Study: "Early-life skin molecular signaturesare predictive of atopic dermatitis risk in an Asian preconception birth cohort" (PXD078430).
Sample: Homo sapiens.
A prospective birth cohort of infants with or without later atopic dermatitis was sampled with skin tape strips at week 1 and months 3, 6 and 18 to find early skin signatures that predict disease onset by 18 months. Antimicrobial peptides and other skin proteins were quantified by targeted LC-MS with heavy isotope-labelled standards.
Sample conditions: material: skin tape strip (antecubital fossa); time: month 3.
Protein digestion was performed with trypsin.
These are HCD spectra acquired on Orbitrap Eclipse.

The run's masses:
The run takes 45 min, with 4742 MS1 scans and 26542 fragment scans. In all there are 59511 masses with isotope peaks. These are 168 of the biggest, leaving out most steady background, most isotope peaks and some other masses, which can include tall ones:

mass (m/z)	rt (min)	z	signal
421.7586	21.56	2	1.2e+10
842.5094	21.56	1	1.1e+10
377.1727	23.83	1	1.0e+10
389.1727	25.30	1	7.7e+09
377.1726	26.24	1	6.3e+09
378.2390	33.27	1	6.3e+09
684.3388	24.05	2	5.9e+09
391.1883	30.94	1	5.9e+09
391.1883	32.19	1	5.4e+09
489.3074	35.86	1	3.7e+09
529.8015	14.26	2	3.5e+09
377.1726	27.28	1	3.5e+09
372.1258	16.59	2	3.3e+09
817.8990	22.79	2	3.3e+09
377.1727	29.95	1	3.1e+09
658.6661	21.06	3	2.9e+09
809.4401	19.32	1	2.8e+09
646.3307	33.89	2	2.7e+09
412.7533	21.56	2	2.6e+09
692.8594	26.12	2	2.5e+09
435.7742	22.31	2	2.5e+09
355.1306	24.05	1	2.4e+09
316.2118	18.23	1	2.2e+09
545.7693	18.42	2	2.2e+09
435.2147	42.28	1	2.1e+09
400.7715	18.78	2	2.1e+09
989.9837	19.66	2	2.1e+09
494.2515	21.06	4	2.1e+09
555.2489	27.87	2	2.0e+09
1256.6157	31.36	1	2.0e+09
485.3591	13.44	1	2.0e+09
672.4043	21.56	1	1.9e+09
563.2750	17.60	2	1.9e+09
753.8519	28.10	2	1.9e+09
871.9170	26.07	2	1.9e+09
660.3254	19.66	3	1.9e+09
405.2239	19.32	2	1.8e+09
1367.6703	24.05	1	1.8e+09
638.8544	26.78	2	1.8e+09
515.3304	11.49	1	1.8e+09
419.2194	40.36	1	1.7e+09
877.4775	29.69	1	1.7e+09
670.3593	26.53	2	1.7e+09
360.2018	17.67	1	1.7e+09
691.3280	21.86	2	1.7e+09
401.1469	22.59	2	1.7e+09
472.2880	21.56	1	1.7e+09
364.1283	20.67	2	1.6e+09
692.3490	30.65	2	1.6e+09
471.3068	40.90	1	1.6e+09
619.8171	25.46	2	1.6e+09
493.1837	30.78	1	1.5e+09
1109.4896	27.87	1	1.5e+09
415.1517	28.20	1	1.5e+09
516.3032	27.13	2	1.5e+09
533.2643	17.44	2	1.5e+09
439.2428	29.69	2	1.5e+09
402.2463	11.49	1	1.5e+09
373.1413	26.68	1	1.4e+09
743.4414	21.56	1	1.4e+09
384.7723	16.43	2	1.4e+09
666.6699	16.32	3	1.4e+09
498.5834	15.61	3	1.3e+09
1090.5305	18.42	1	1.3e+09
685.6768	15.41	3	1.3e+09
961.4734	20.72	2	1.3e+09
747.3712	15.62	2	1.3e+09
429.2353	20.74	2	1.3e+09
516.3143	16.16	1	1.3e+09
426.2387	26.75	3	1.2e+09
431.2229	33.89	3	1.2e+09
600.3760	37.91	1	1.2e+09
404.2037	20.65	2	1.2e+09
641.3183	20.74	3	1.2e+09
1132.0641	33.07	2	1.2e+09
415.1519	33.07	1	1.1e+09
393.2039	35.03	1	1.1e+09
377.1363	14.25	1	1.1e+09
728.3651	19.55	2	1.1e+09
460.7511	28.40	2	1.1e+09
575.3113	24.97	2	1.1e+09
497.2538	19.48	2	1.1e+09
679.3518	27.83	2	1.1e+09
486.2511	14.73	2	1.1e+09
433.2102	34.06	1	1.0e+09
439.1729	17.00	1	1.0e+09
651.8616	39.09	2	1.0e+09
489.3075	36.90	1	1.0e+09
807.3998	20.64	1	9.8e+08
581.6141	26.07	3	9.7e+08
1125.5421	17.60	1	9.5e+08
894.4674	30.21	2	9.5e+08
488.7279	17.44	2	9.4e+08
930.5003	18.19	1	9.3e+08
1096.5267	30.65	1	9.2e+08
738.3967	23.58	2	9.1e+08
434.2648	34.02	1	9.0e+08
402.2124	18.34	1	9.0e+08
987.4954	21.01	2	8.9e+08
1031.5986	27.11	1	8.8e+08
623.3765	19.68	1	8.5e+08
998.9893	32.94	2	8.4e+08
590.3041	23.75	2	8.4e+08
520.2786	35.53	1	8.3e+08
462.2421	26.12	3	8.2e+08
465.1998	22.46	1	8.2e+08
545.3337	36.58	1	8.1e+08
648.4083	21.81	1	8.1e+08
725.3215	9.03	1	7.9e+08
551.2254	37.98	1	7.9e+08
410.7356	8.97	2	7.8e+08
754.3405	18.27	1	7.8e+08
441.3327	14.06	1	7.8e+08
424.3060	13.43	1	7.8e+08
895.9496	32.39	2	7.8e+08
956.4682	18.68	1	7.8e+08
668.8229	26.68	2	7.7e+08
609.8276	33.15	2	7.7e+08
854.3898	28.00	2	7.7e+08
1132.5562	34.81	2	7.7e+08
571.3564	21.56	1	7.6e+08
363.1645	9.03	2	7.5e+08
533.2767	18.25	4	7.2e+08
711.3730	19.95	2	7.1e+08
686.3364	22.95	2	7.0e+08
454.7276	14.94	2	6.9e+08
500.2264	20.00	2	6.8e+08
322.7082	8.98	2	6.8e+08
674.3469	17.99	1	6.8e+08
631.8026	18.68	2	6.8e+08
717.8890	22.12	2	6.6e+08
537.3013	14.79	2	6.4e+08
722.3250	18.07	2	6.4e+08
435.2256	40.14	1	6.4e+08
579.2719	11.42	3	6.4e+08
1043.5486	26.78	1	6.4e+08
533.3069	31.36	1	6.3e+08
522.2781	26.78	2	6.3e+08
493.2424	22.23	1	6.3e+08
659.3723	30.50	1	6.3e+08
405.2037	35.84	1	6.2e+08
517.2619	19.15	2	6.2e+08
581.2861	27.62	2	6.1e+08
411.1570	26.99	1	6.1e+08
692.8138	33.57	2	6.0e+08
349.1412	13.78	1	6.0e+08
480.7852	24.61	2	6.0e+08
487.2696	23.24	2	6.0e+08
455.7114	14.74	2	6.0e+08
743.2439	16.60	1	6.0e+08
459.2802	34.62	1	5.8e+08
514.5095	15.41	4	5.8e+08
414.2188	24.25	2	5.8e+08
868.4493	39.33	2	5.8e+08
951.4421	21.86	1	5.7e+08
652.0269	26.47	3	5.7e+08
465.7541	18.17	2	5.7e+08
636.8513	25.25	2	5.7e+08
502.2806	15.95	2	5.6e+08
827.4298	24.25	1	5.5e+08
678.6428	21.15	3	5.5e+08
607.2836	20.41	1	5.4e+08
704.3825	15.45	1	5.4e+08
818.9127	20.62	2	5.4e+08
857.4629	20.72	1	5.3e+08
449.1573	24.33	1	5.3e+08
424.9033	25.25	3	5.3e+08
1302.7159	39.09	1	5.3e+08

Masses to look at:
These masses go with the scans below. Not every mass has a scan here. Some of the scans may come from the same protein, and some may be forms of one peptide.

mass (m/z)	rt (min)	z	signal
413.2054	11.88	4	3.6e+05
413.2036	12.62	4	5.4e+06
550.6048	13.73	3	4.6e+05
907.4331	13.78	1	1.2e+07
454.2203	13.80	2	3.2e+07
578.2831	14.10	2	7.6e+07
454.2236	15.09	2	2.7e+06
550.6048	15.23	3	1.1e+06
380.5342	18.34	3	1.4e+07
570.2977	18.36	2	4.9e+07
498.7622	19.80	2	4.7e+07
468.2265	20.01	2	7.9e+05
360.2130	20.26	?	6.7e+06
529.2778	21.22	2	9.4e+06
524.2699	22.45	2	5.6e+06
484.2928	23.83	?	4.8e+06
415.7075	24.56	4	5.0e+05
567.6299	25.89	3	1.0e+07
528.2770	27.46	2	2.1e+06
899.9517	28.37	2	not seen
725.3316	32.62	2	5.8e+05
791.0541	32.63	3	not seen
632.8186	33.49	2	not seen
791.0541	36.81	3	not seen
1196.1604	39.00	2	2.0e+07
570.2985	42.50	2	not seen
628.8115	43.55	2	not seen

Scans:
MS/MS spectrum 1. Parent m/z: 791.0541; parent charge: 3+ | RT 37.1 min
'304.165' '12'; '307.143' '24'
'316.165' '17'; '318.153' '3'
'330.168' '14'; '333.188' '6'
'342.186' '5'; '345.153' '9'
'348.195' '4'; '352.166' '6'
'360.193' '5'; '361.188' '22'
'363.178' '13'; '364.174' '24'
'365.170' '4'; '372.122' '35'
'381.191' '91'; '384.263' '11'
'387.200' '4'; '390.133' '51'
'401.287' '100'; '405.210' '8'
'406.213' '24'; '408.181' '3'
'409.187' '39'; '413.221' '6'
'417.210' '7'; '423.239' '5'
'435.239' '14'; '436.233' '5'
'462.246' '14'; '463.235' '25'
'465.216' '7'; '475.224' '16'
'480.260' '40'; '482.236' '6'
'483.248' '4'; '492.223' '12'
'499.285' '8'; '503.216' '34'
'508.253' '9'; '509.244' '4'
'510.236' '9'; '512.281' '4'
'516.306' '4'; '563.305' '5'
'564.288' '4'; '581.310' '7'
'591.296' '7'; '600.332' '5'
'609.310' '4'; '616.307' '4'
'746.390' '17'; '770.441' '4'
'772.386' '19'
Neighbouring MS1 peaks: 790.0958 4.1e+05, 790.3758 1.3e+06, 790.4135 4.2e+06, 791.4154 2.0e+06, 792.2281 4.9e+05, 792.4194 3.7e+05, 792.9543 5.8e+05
Explained peaks: nothing assigned
Peptide: no peptide assigned

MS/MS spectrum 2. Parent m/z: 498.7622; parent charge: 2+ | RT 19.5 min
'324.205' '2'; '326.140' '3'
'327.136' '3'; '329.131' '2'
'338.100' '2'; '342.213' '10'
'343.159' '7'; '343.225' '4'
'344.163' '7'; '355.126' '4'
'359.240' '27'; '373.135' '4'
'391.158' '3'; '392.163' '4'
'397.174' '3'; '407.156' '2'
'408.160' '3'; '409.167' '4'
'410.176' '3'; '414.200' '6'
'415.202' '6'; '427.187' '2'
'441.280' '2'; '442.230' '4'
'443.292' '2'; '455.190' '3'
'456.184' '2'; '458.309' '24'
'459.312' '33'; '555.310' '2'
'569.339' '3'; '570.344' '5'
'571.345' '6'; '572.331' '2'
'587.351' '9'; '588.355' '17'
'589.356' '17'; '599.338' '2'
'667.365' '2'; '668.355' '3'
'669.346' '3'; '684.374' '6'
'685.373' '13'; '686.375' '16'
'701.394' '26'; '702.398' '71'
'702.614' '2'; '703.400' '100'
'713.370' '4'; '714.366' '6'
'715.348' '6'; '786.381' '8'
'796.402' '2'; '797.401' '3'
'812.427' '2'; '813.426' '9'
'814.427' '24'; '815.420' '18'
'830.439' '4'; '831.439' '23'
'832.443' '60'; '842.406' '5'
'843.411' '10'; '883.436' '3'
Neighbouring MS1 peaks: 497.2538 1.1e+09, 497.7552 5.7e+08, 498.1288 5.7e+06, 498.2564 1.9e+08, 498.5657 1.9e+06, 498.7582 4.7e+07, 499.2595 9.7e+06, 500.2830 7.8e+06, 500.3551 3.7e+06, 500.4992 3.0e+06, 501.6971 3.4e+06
Explained peaks: 442.230 y(4)+, 555.310 y(5)+, 715.348 y(6)+, 786.381 y(7)+, 883.436 y(8)+
Peptide: IPAC(+57.02)IAGER(+10.01)
Chance of being right: 0.80
Protein: Neutrophil defensin 3 (DEFA3, P59666) (or a close relative), if the peptide is right

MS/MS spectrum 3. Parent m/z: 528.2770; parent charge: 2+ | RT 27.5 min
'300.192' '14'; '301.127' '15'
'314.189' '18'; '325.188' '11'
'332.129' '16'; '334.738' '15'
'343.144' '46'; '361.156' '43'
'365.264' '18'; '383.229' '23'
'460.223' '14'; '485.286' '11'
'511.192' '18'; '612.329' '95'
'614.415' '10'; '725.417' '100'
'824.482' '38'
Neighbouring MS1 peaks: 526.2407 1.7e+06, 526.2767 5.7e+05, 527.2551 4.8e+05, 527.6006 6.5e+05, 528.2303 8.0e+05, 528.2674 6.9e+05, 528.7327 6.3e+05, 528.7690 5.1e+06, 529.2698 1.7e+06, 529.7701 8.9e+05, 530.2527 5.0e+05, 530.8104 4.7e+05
Explained peaks: 365.264 y(3)+, 612.329 y(5)+, 725.417 y(6)+, 824.482 y(7)+, 300.192 internal-VLS, 343.144 internal-LSC(+57.02)-H2O, 361.156 internal-LSC(+57.02), 460.223 internal-VLSC(+57.02)
Peptide: C(+57.02)AVLSC(+57.02)LPK(+8.01)
Chance of being right: 0.99
Protein: Beta-defensin 103 (DEFB103A, P81534)

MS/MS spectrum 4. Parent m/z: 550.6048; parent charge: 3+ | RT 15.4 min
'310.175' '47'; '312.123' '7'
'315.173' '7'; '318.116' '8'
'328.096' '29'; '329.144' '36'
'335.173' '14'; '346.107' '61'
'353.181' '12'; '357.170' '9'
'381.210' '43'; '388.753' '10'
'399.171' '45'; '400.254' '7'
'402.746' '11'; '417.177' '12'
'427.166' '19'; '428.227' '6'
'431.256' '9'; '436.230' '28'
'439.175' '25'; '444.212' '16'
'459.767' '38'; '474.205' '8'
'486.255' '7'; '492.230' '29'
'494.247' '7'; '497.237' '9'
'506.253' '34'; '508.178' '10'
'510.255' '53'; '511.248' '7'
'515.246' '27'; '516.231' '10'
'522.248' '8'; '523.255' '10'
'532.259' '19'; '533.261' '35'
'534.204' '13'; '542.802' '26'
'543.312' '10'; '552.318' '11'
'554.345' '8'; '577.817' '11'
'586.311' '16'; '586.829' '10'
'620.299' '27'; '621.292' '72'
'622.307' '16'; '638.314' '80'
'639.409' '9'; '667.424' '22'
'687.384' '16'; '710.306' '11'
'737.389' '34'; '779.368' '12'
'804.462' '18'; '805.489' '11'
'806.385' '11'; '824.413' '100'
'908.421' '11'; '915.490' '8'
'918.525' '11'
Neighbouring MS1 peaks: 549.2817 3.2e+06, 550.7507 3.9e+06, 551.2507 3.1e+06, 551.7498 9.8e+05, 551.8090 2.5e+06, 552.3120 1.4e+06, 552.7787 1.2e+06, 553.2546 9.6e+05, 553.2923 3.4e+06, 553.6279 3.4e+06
Explained peaks: 510.255 b(9)++
Peptide: KDEEKSSSKPSN(+0.98)NAK
Chance of being right: 0.25
Alternative assignments: KDEEKSSSKPSNN(+0.98)AK (0.10)
Protein: Serine protease inhibitor Kazal-type 5 (SPINK5, Q9NQ38), if the peptide is right

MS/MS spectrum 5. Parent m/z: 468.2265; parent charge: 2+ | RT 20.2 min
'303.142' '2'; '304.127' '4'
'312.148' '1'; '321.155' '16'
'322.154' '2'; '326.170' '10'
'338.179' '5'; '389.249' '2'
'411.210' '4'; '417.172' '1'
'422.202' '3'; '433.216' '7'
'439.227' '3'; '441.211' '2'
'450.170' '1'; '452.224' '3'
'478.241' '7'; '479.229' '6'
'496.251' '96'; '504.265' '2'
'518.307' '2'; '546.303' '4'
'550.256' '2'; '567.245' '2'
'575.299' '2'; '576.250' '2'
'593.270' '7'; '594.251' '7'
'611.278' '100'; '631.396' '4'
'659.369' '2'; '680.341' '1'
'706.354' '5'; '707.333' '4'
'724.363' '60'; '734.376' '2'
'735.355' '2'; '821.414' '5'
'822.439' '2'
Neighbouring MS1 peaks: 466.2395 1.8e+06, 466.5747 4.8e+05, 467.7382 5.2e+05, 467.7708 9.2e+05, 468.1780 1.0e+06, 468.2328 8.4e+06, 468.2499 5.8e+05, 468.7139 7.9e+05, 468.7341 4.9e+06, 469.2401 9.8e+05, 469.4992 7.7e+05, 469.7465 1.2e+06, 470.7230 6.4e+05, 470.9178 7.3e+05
Explained peaks: nothing assigned
Peptide: none found

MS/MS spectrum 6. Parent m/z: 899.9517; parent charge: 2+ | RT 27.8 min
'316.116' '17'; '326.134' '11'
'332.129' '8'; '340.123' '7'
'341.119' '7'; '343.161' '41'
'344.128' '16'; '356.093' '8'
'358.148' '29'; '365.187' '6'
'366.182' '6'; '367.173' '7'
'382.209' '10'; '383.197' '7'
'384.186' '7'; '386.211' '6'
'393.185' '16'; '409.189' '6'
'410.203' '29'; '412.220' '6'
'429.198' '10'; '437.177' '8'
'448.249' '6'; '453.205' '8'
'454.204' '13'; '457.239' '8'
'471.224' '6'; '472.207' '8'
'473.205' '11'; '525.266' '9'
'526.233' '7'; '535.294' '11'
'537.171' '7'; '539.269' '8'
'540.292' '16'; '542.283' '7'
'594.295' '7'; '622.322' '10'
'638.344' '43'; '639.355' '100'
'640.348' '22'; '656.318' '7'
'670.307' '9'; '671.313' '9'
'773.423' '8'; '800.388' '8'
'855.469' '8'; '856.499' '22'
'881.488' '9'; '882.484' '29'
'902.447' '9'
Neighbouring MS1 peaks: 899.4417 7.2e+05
Explained peaks: 594.295 y(5)+, 902.447 y(8)+, 800.388 b(7)+
Peptide: EHNPVR(+10.01)GPDGK(+8.01)MHGNK(+8.01)
Chance of being right: 0.40
Protein: Serine protease inhibitor Kazal-type 5 (SPINK5, Q9NQ38), if the peptide is right

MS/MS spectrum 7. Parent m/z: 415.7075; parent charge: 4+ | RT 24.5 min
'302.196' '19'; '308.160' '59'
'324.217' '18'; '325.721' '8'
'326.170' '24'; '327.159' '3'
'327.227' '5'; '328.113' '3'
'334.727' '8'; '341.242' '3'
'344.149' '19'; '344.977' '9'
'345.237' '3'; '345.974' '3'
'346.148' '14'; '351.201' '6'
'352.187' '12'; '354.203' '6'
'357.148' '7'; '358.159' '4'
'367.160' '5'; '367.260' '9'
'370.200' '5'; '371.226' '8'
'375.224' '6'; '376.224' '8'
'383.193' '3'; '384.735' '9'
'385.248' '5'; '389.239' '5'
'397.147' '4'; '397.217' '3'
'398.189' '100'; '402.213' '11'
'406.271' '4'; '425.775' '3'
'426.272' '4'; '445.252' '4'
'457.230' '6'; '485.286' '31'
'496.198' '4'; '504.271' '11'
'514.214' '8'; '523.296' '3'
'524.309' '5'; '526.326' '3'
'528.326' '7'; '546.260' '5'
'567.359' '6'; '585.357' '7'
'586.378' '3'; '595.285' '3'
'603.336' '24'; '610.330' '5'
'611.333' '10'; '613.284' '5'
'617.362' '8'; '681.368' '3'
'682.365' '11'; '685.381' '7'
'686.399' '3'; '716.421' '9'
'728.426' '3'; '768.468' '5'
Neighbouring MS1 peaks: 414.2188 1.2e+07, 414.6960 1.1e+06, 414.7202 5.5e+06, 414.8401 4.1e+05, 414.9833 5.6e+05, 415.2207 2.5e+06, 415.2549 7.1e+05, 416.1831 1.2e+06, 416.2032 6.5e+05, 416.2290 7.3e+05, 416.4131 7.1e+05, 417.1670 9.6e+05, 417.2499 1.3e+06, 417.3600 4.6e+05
Explained peaks: nothing assigned
Peptide: unassigned

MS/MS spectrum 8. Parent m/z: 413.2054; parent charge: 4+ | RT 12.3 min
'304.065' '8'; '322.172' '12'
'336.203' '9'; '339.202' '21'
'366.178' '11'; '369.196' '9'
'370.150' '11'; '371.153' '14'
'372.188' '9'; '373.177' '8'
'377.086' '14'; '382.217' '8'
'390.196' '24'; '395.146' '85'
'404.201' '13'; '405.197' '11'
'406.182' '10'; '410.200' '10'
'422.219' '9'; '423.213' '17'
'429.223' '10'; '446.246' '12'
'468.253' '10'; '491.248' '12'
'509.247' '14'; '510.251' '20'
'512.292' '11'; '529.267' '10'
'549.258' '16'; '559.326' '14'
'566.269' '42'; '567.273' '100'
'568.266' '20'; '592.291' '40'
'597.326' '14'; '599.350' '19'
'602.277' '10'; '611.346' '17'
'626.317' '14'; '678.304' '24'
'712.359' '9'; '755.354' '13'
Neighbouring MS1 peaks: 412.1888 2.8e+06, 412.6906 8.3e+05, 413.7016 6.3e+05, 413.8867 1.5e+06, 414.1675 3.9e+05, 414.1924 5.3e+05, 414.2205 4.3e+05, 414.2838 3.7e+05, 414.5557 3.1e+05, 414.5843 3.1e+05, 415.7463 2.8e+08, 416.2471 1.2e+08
Explained peaks: nothing assigned
Peptide: not identified

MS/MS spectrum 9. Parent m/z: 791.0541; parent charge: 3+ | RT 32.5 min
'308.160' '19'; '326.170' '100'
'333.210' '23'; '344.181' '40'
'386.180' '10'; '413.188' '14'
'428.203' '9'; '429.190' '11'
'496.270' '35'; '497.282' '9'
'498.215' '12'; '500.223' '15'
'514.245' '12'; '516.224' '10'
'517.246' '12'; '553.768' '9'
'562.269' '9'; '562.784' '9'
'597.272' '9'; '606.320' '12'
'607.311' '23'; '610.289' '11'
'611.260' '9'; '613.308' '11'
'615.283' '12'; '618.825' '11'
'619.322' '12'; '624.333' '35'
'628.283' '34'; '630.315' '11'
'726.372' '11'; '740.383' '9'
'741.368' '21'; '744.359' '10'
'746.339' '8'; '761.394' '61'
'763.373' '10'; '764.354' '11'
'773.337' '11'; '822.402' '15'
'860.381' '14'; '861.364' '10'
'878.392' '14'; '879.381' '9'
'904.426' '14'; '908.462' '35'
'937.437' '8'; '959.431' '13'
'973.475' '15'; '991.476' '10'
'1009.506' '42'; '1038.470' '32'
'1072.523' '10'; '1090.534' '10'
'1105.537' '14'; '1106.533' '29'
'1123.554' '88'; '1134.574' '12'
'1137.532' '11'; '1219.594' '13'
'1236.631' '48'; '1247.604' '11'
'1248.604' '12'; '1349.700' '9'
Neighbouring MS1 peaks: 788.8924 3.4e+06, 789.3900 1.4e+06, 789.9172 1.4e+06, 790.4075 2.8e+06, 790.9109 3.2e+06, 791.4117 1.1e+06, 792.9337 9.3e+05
Explained peaks: nothing assigned
Peptide: no peptide assigned

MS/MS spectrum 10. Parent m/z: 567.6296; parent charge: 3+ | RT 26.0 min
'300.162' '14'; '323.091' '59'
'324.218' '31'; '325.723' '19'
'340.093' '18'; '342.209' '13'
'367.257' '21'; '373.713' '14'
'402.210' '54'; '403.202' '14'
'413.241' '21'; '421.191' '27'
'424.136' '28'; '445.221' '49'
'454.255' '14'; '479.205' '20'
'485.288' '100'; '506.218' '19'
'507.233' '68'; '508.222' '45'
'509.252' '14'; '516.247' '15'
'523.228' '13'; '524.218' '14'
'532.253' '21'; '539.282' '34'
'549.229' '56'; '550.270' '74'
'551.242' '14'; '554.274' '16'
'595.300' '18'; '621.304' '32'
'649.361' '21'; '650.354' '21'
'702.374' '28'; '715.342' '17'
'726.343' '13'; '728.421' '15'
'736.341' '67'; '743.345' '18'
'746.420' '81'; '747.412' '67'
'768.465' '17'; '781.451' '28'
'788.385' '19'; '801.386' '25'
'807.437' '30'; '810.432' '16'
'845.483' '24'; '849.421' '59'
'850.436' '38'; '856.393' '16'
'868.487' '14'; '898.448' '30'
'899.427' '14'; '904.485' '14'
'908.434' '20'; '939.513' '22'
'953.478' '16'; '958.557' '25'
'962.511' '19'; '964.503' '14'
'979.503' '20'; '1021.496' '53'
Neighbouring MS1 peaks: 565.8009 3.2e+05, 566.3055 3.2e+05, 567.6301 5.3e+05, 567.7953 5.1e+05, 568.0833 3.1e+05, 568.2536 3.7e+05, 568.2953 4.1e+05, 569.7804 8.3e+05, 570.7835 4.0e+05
Explained peaks: 413.241 y(3)+, 649.361 y(5)+, 746.420 y(6)+, 373.713 y(6)++, 845.483 y(7)+, 958.557 y(8)+, 856.393 b(7)+, 728.421 y(6)-H2O+
Peptide: DSQQFHLVPVHLDR(+10.01)
Chance of being right: 0.45
Protein: Ribonuclease 7 (RNASE7, Q9H1E1), if the peptide is right

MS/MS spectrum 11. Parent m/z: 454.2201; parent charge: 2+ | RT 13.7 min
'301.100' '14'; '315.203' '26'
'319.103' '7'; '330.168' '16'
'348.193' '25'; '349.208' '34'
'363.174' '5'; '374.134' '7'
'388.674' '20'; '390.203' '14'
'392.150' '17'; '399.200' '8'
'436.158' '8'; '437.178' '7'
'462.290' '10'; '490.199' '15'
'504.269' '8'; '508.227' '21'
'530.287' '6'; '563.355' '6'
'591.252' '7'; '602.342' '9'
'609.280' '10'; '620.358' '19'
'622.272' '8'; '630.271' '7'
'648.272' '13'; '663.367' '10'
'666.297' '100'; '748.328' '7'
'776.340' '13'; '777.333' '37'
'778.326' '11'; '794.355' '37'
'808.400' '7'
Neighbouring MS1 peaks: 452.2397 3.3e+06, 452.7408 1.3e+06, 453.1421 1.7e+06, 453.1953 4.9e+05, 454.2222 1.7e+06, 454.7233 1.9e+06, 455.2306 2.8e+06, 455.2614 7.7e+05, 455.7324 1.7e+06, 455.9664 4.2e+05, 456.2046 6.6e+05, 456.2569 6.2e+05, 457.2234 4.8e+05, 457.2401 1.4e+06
Explained peaks: 794.355 y(7)+, 437.178 b(3)+, 609.280 b(5)+, 666.297 b(6)+, 776.340 y(7)-H2O+, 777.333 y(7)-NH3+, 388.674 y(7)-H2O++, 591.252 b(5)-H2O+, 648.272 b(6)-H2O+
Peptide: LC(+57.02)YTAGGR(+10.01)
Chance of being right: 0.85
Protein: Plexin-B3 (PLXNB3, Q9ULL4)

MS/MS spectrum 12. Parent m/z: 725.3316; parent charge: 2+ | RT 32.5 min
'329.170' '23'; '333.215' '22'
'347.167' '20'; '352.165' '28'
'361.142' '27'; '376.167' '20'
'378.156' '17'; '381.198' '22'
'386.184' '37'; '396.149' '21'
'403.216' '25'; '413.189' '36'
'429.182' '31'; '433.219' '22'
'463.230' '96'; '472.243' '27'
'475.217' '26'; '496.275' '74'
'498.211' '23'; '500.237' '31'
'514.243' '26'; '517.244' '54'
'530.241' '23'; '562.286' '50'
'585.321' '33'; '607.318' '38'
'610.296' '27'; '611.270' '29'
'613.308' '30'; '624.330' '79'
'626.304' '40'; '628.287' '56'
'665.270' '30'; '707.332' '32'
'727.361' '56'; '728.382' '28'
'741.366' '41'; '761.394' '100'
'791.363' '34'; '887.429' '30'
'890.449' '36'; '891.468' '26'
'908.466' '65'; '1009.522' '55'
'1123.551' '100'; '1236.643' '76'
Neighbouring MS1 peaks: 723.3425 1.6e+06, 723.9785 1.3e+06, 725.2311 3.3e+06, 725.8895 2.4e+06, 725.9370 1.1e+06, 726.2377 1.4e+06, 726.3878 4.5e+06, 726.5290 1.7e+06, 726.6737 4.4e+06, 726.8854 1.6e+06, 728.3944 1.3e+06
Explained peaks: 347.167 y(3)+, 517.244 b(5)+
Peptide: SRSGERWGADGDR isolated at M+1
Chance of being right: 0.45
Protein: Putative RNA-binding protein 15B (RBM15B, Q8NDT2), if the peptide is right

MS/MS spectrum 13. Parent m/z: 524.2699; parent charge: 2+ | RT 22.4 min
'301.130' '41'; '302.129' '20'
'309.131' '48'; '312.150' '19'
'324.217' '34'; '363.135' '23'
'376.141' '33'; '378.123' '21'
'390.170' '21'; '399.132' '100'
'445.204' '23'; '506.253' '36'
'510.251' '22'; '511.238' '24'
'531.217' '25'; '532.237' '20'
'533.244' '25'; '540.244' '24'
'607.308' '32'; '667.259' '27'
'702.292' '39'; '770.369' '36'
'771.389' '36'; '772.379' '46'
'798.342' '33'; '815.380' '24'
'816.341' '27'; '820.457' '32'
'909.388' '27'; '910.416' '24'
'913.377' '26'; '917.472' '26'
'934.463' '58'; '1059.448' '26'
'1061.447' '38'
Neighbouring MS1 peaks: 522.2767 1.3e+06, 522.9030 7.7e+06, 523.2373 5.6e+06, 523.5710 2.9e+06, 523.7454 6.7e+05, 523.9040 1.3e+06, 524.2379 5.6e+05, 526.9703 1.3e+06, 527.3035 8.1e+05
Explained peaks: 917.472 y(9)+, 815.380 b(8)+
Peptide: EGINVNTSGR isolated at M+1
Chance of being right: 0.30
Protein: Hemicentin-1 (HMCN1, Q96RW7), if the peptide is right

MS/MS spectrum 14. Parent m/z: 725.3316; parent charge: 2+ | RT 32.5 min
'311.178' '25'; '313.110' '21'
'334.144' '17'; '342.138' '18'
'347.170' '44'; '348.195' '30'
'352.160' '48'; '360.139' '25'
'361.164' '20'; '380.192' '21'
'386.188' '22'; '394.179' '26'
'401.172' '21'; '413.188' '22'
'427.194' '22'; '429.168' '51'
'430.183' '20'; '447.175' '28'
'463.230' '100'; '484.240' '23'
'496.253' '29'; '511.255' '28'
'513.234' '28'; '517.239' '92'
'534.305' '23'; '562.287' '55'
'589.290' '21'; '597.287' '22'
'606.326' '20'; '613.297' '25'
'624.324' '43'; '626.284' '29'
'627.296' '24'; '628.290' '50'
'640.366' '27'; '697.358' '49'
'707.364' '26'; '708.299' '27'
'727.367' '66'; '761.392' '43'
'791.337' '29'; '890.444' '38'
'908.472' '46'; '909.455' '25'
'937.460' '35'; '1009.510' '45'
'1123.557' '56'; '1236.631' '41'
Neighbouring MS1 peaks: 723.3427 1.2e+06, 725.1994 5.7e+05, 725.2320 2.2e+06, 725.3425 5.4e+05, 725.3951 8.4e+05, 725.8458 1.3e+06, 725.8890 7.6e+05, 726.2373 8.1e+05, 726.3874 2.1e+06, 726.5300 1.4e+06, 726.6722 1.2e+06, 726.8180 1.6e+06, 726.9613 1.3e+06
Explained peaks: 347.170 y(3)+, 517.239 b(5)+
Peptide: SRSGERWGADGDR isolated at M+1
Chance of being right: 0.45
Protein: Putative RNA-binding protein 15B (RBM15B, Q8NDT2), if the peptide is right

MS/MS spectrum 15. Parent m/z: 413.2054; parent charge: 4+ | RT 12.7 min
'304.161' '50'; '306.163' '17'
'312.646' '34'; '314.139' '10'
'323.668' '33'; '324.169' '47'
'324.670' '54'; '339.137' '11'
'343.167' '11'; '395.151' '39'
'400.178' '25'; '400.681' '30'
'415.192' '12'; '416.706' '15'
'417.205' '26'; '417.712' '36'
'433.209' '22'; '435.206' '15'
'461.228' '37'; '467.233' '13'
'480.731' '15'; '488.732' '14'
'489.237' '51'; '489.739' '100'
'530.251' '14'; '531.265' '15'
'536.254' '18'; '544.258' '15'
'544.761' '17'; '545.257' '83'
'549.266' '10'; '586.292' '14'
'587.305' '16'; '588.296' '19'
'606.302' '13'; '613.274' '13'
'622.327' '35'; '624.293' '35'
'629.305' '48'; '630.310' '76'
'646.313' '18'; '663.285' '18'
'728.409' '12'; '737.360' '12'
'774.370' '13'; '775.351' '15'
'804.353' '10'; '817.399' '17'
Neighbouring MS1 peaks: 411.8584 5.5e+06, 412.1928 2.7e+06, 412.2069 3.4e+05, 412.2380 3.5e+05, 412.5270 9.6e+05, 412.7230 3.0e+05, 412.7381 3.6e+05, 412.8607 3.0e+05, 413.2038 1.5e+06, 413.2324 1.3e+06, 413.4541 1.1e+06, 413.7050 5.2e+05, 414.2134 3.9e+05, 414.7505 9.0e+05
Explained peaks: nothing assigned
Peptide: unknown

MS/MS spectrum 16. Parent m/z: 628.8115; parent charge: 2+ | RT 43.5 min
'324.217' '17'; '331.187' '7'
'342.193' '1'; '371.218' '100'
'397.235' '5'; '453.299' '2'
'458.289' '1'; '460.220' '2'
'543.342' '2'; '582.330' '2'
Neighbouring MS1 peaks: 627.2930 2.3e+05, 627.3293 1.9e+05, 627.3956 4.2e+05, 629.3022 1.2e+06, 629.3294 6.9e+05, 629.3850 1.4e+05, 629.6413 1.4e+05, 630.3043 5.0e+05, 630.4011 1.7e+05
Explained peaks: nothing assigned
Peptide: MDMPGLVNLMK(+8.01)
Chance of being right: 0.25
Protein: Protein S100-A7-like 2 (S100A7L2, Q5SY68), if the peptide is right

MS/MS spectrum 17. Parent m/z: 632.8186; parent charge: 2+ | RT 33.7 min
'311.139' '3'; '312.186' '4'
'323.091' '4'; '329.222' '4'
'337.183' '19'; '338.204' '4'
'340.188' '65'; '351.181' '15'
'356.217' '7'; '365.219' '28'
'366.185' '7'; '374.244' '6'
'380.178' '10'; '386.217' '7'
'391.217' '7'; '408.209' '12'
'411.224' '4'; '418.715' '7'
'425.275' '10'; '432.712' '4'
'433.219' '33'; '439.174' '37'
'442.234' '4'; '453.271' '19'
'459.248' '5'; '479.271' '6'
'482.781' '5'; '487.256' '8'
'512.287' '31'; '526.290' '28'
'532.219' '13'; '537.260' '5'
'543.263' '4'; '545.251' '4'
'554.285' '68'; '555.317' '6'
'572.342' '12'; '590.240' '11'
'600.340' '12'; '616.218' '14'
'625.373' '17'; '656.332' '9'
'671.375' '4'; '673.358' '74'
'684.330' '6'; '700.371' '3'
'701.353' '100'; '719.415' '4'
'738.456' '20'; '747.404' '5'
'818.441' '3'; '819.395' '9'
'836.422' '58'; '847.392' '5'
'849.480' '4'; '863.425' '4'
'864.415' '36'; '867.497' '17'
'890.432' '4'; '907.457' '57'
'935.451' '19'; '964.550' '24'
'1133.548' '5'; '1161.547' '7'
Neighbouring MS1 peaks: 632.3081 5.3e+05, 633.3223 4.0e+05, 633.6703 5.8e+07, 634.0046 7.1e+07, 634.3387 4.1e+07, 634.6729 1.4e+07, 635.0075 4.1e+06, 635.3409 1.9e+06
Explained peaks: 512.287 y(4)-H2O+
Peptide: GTNYLADVFEK(+8.01)
Chance of being right: 0.50
Protein: Protein S100-A7 (S100A7, P31151), if the peptide is right

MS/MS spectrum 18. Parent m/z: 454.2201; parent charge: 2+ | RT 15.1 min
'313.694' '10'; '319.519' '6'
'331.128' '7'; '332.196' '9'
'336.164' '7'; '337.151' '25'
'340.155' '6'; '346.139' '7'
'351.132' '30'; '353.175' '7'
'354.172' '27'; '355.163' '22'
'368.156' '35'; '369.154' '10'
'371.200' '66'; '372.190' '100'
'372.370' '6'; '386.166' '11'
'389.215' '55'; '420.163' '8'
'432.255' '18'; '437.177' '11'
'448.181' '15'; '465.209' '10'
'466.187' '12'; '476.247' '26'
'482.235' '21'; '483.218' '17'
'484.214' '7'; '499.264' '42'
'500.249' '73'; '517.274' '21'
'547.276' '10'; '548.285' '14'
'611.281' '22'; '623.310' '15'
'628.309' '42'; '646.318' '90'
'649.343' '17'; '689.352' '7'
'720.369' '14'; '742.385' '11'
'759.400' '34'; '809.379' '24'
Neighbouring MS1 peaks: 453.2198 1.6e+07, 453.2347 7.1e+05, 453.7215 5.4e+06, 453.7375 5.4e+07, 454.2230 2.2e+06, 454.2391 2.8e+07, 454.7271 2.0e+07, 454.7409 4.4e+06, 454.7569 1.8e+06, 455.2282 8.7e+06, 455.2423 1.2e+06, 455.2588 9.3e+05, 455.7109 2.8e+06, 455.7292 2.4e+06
Explained peaks: 332.196 y(2)+, 547.276 y(4)+, 448.181 b(4)+
Peptide: SIC(+57.02)SQFR(+10.01)
Chance of being right: 0.35
Protein: Dual serine/threonine and tyrosine protein kinase (DSTYK, Q6XUX3), if the peptide is right

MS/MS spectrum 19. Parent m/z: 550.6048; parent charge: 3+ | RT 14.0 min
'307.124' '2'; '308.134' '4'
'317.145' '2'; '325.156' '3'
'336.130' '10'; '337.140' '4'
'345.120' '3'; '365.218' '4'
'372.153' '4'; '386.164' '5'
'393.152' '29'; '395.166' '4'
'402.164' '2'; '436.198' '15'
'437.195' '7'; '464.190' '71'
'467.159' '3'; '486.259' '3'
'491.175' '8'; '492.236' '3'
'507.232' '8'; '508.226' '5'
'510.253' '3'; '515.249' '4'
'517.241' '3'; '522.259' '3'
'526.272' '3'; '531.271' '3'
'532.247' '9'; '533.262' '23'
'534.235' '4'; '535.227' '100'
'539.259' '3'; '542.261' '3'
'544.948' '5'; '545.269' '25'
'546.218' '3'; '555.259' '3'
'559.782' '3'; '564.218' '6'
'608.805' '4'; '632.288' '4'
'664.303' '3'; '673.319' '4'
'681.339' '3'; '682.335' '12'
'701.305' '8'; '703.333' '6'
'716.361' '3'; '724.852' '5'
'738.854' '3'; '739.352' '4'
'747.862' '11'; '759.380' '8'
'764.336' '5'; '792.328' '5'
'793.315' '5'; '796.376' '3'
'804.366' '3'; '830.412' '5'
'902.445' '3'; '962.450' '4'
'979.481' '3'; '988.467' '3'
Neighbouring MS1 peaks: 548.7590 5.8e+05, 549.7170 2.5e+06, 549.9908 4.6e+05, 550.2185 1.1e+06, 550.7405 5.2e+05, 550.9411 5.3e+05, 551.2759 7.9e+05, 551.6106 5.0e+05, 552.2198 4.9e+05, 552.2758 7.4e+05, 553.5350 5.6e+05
Explained peaks: nothing assigned
Peptide: unassigned

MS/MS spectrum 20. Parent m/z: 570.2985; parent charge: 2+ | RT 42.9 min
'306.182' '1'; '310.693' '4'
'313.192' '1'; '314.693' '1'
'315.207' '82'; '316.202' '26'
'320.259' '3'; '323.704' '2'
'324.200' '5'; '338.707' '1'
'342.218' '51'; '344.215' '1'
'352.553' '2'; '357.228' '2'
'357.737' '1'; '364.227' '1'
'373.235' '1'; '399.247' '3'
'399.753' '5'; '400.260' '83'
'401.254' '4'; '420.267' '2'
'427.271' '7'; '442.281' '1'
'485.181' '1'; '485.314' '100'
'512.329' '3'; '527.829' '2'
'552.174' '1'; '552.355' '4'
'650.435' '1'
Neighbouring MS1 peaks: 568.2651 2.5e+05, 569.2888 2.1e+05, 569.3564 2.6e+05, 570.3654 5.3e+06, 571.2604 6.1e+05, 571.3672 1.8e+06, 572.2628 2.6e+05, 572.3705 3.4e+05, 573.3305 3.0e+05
Explained peaks: nothing assigned
Peptide: unidentified

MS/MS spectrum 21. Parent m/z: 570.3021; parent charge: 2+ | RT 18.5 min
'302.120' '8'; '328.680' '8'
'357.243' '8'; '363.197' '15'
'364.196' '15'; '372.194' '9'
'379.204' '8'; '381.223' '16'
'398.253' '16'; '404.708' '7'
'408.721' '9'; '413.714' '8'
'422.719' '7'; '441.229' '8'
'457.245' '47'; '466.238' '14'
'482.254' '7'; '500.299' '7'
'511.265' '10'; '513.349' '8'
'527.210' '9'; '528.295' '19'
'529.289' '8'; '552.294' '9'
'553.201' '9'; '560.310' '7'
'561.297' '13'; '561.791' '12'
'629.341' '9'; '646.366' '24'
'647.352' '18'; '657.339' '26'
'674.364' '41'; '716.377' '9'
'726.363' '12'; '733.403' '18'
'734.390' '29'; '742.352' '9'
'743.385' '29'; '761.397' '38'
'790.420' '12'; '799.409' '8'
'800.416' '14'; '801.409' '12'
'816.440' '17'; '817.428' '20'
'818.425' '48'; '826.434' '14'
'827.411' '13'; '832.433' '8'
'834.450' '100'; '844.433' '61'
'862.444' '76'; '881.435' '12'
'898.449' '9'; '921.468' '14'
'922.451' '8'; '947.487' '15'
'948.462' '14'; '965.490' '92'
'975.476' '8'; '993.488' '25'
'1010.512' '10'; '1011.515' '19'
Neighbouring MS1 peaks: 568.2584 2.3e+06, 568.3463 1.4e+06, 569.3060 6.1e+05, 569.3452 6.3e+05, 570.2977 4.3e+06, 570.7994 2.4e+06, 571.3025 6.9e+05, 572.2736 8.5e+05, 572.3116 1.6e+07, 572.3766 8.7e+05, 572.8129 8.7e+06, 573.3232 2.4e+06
Explained peaks: 379.204 y(3)+, 466.238 y(4)+, 742.352 y(6)+, 898.449 y(7)+, 398.253 b(3)+, 674.364 b(5)+, 761.397 b(6)+, 862.444 b(7)+, 993.488 b(8)+, 381.223 b(3)-NH3+, 528.295 b(4)-NH3+, 657.339 b(5)-NH3+, 328.680 b(5)-H2O++, 743.385 b(6)-H2O+, 372.194 b(6)-H2O++, 844.433 b(7)-H2O+, 422.719 b(7)-H2O++, 975.476 b(8)-H2O+, 646.366 a(5)+, 733.403 a(6)+, 834.450 a(7)+, 965.490 a(8)+, 561.297 precursor-H2O++, 561.791 precursor-NH3++
Peptide: QLRFESTMK
Chance of being right: 0.90

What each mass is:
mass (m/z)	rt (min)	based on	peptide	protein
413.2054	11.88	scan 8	unknown	-
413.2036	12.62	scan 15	unknown	-
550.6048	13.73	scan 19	unknown	-
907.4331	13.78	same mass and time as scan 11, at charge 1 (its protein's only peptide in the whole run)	LC(+57.02)YTAGGR(+10.01)	PLXNB3 (rests on one peptide)
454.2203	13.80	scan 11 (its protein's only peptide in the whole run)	LC(+57.02)YTAGGR(+10.01)	PLXNB3 (rests on one peptide)
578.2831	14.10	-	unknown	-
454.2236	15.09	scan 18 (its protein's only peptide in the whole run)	SIC(+57.02)SQFR(+10.01) (only a guess)	DSTYK, if the peptide is right (rests on one peptide)
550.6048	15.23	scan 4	KDEEKSSSKPSN(+0.98)NAK (only a guess)	SPINK5, if the peptide is right
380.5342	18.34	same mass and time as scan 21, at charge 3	QLRFESTMK	-
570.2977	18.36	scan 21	QLRFESTMK	-
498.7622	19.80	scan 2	IPAC(+57.02)IAGER(+10.01) (uncertain)	DEFA3 (or a close relative), if the peptide is right
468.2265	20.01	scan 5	unknown	-
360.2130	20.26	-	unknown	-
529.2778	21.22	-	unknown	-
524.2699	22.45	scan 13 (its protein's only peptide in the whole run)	EGINVNTSGR isolated at M+1 (only a guess)	HMCN1, if the peptide is right (rests on one peptide)
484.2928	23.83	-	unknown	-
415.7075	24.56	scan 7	unknown	-
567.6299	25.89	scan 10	DSQQFHLVPVHLDR(+10.01) (only a guess)	RNASE7, if the peptide is right
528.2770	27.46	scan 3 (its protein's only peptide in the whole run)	C(+57.02)AVLSC(+57.02)LPK(+8.01)	DEFB103A (rests on one peptide)
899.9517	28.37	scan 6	EHNPVR(+10.01)GPDGK(+8.01)MHGNK(+8.01) (only a guess)	SPINK5, if the peptide is right
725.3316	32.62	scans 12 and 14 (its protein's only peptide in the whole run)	SRSGERWGADGDR isolated at M+1 (only a guess)	RBM15B, if the peptide is right (rests on one peptide)
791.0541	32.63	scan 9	unknown	-
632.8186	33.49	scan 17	GTNYLADVFEK(+8.01) (uncertain)	S100A7, if the peptide is right
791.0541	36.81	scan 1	unknown	-
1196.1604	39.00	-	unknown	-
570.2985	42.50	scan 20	unknown	-
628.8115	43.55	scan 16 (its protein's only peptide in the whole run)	MDMPGLVNLMK(+8.01) (only a guess)	S100A7L2, if the peptide is right (rests on one peptide)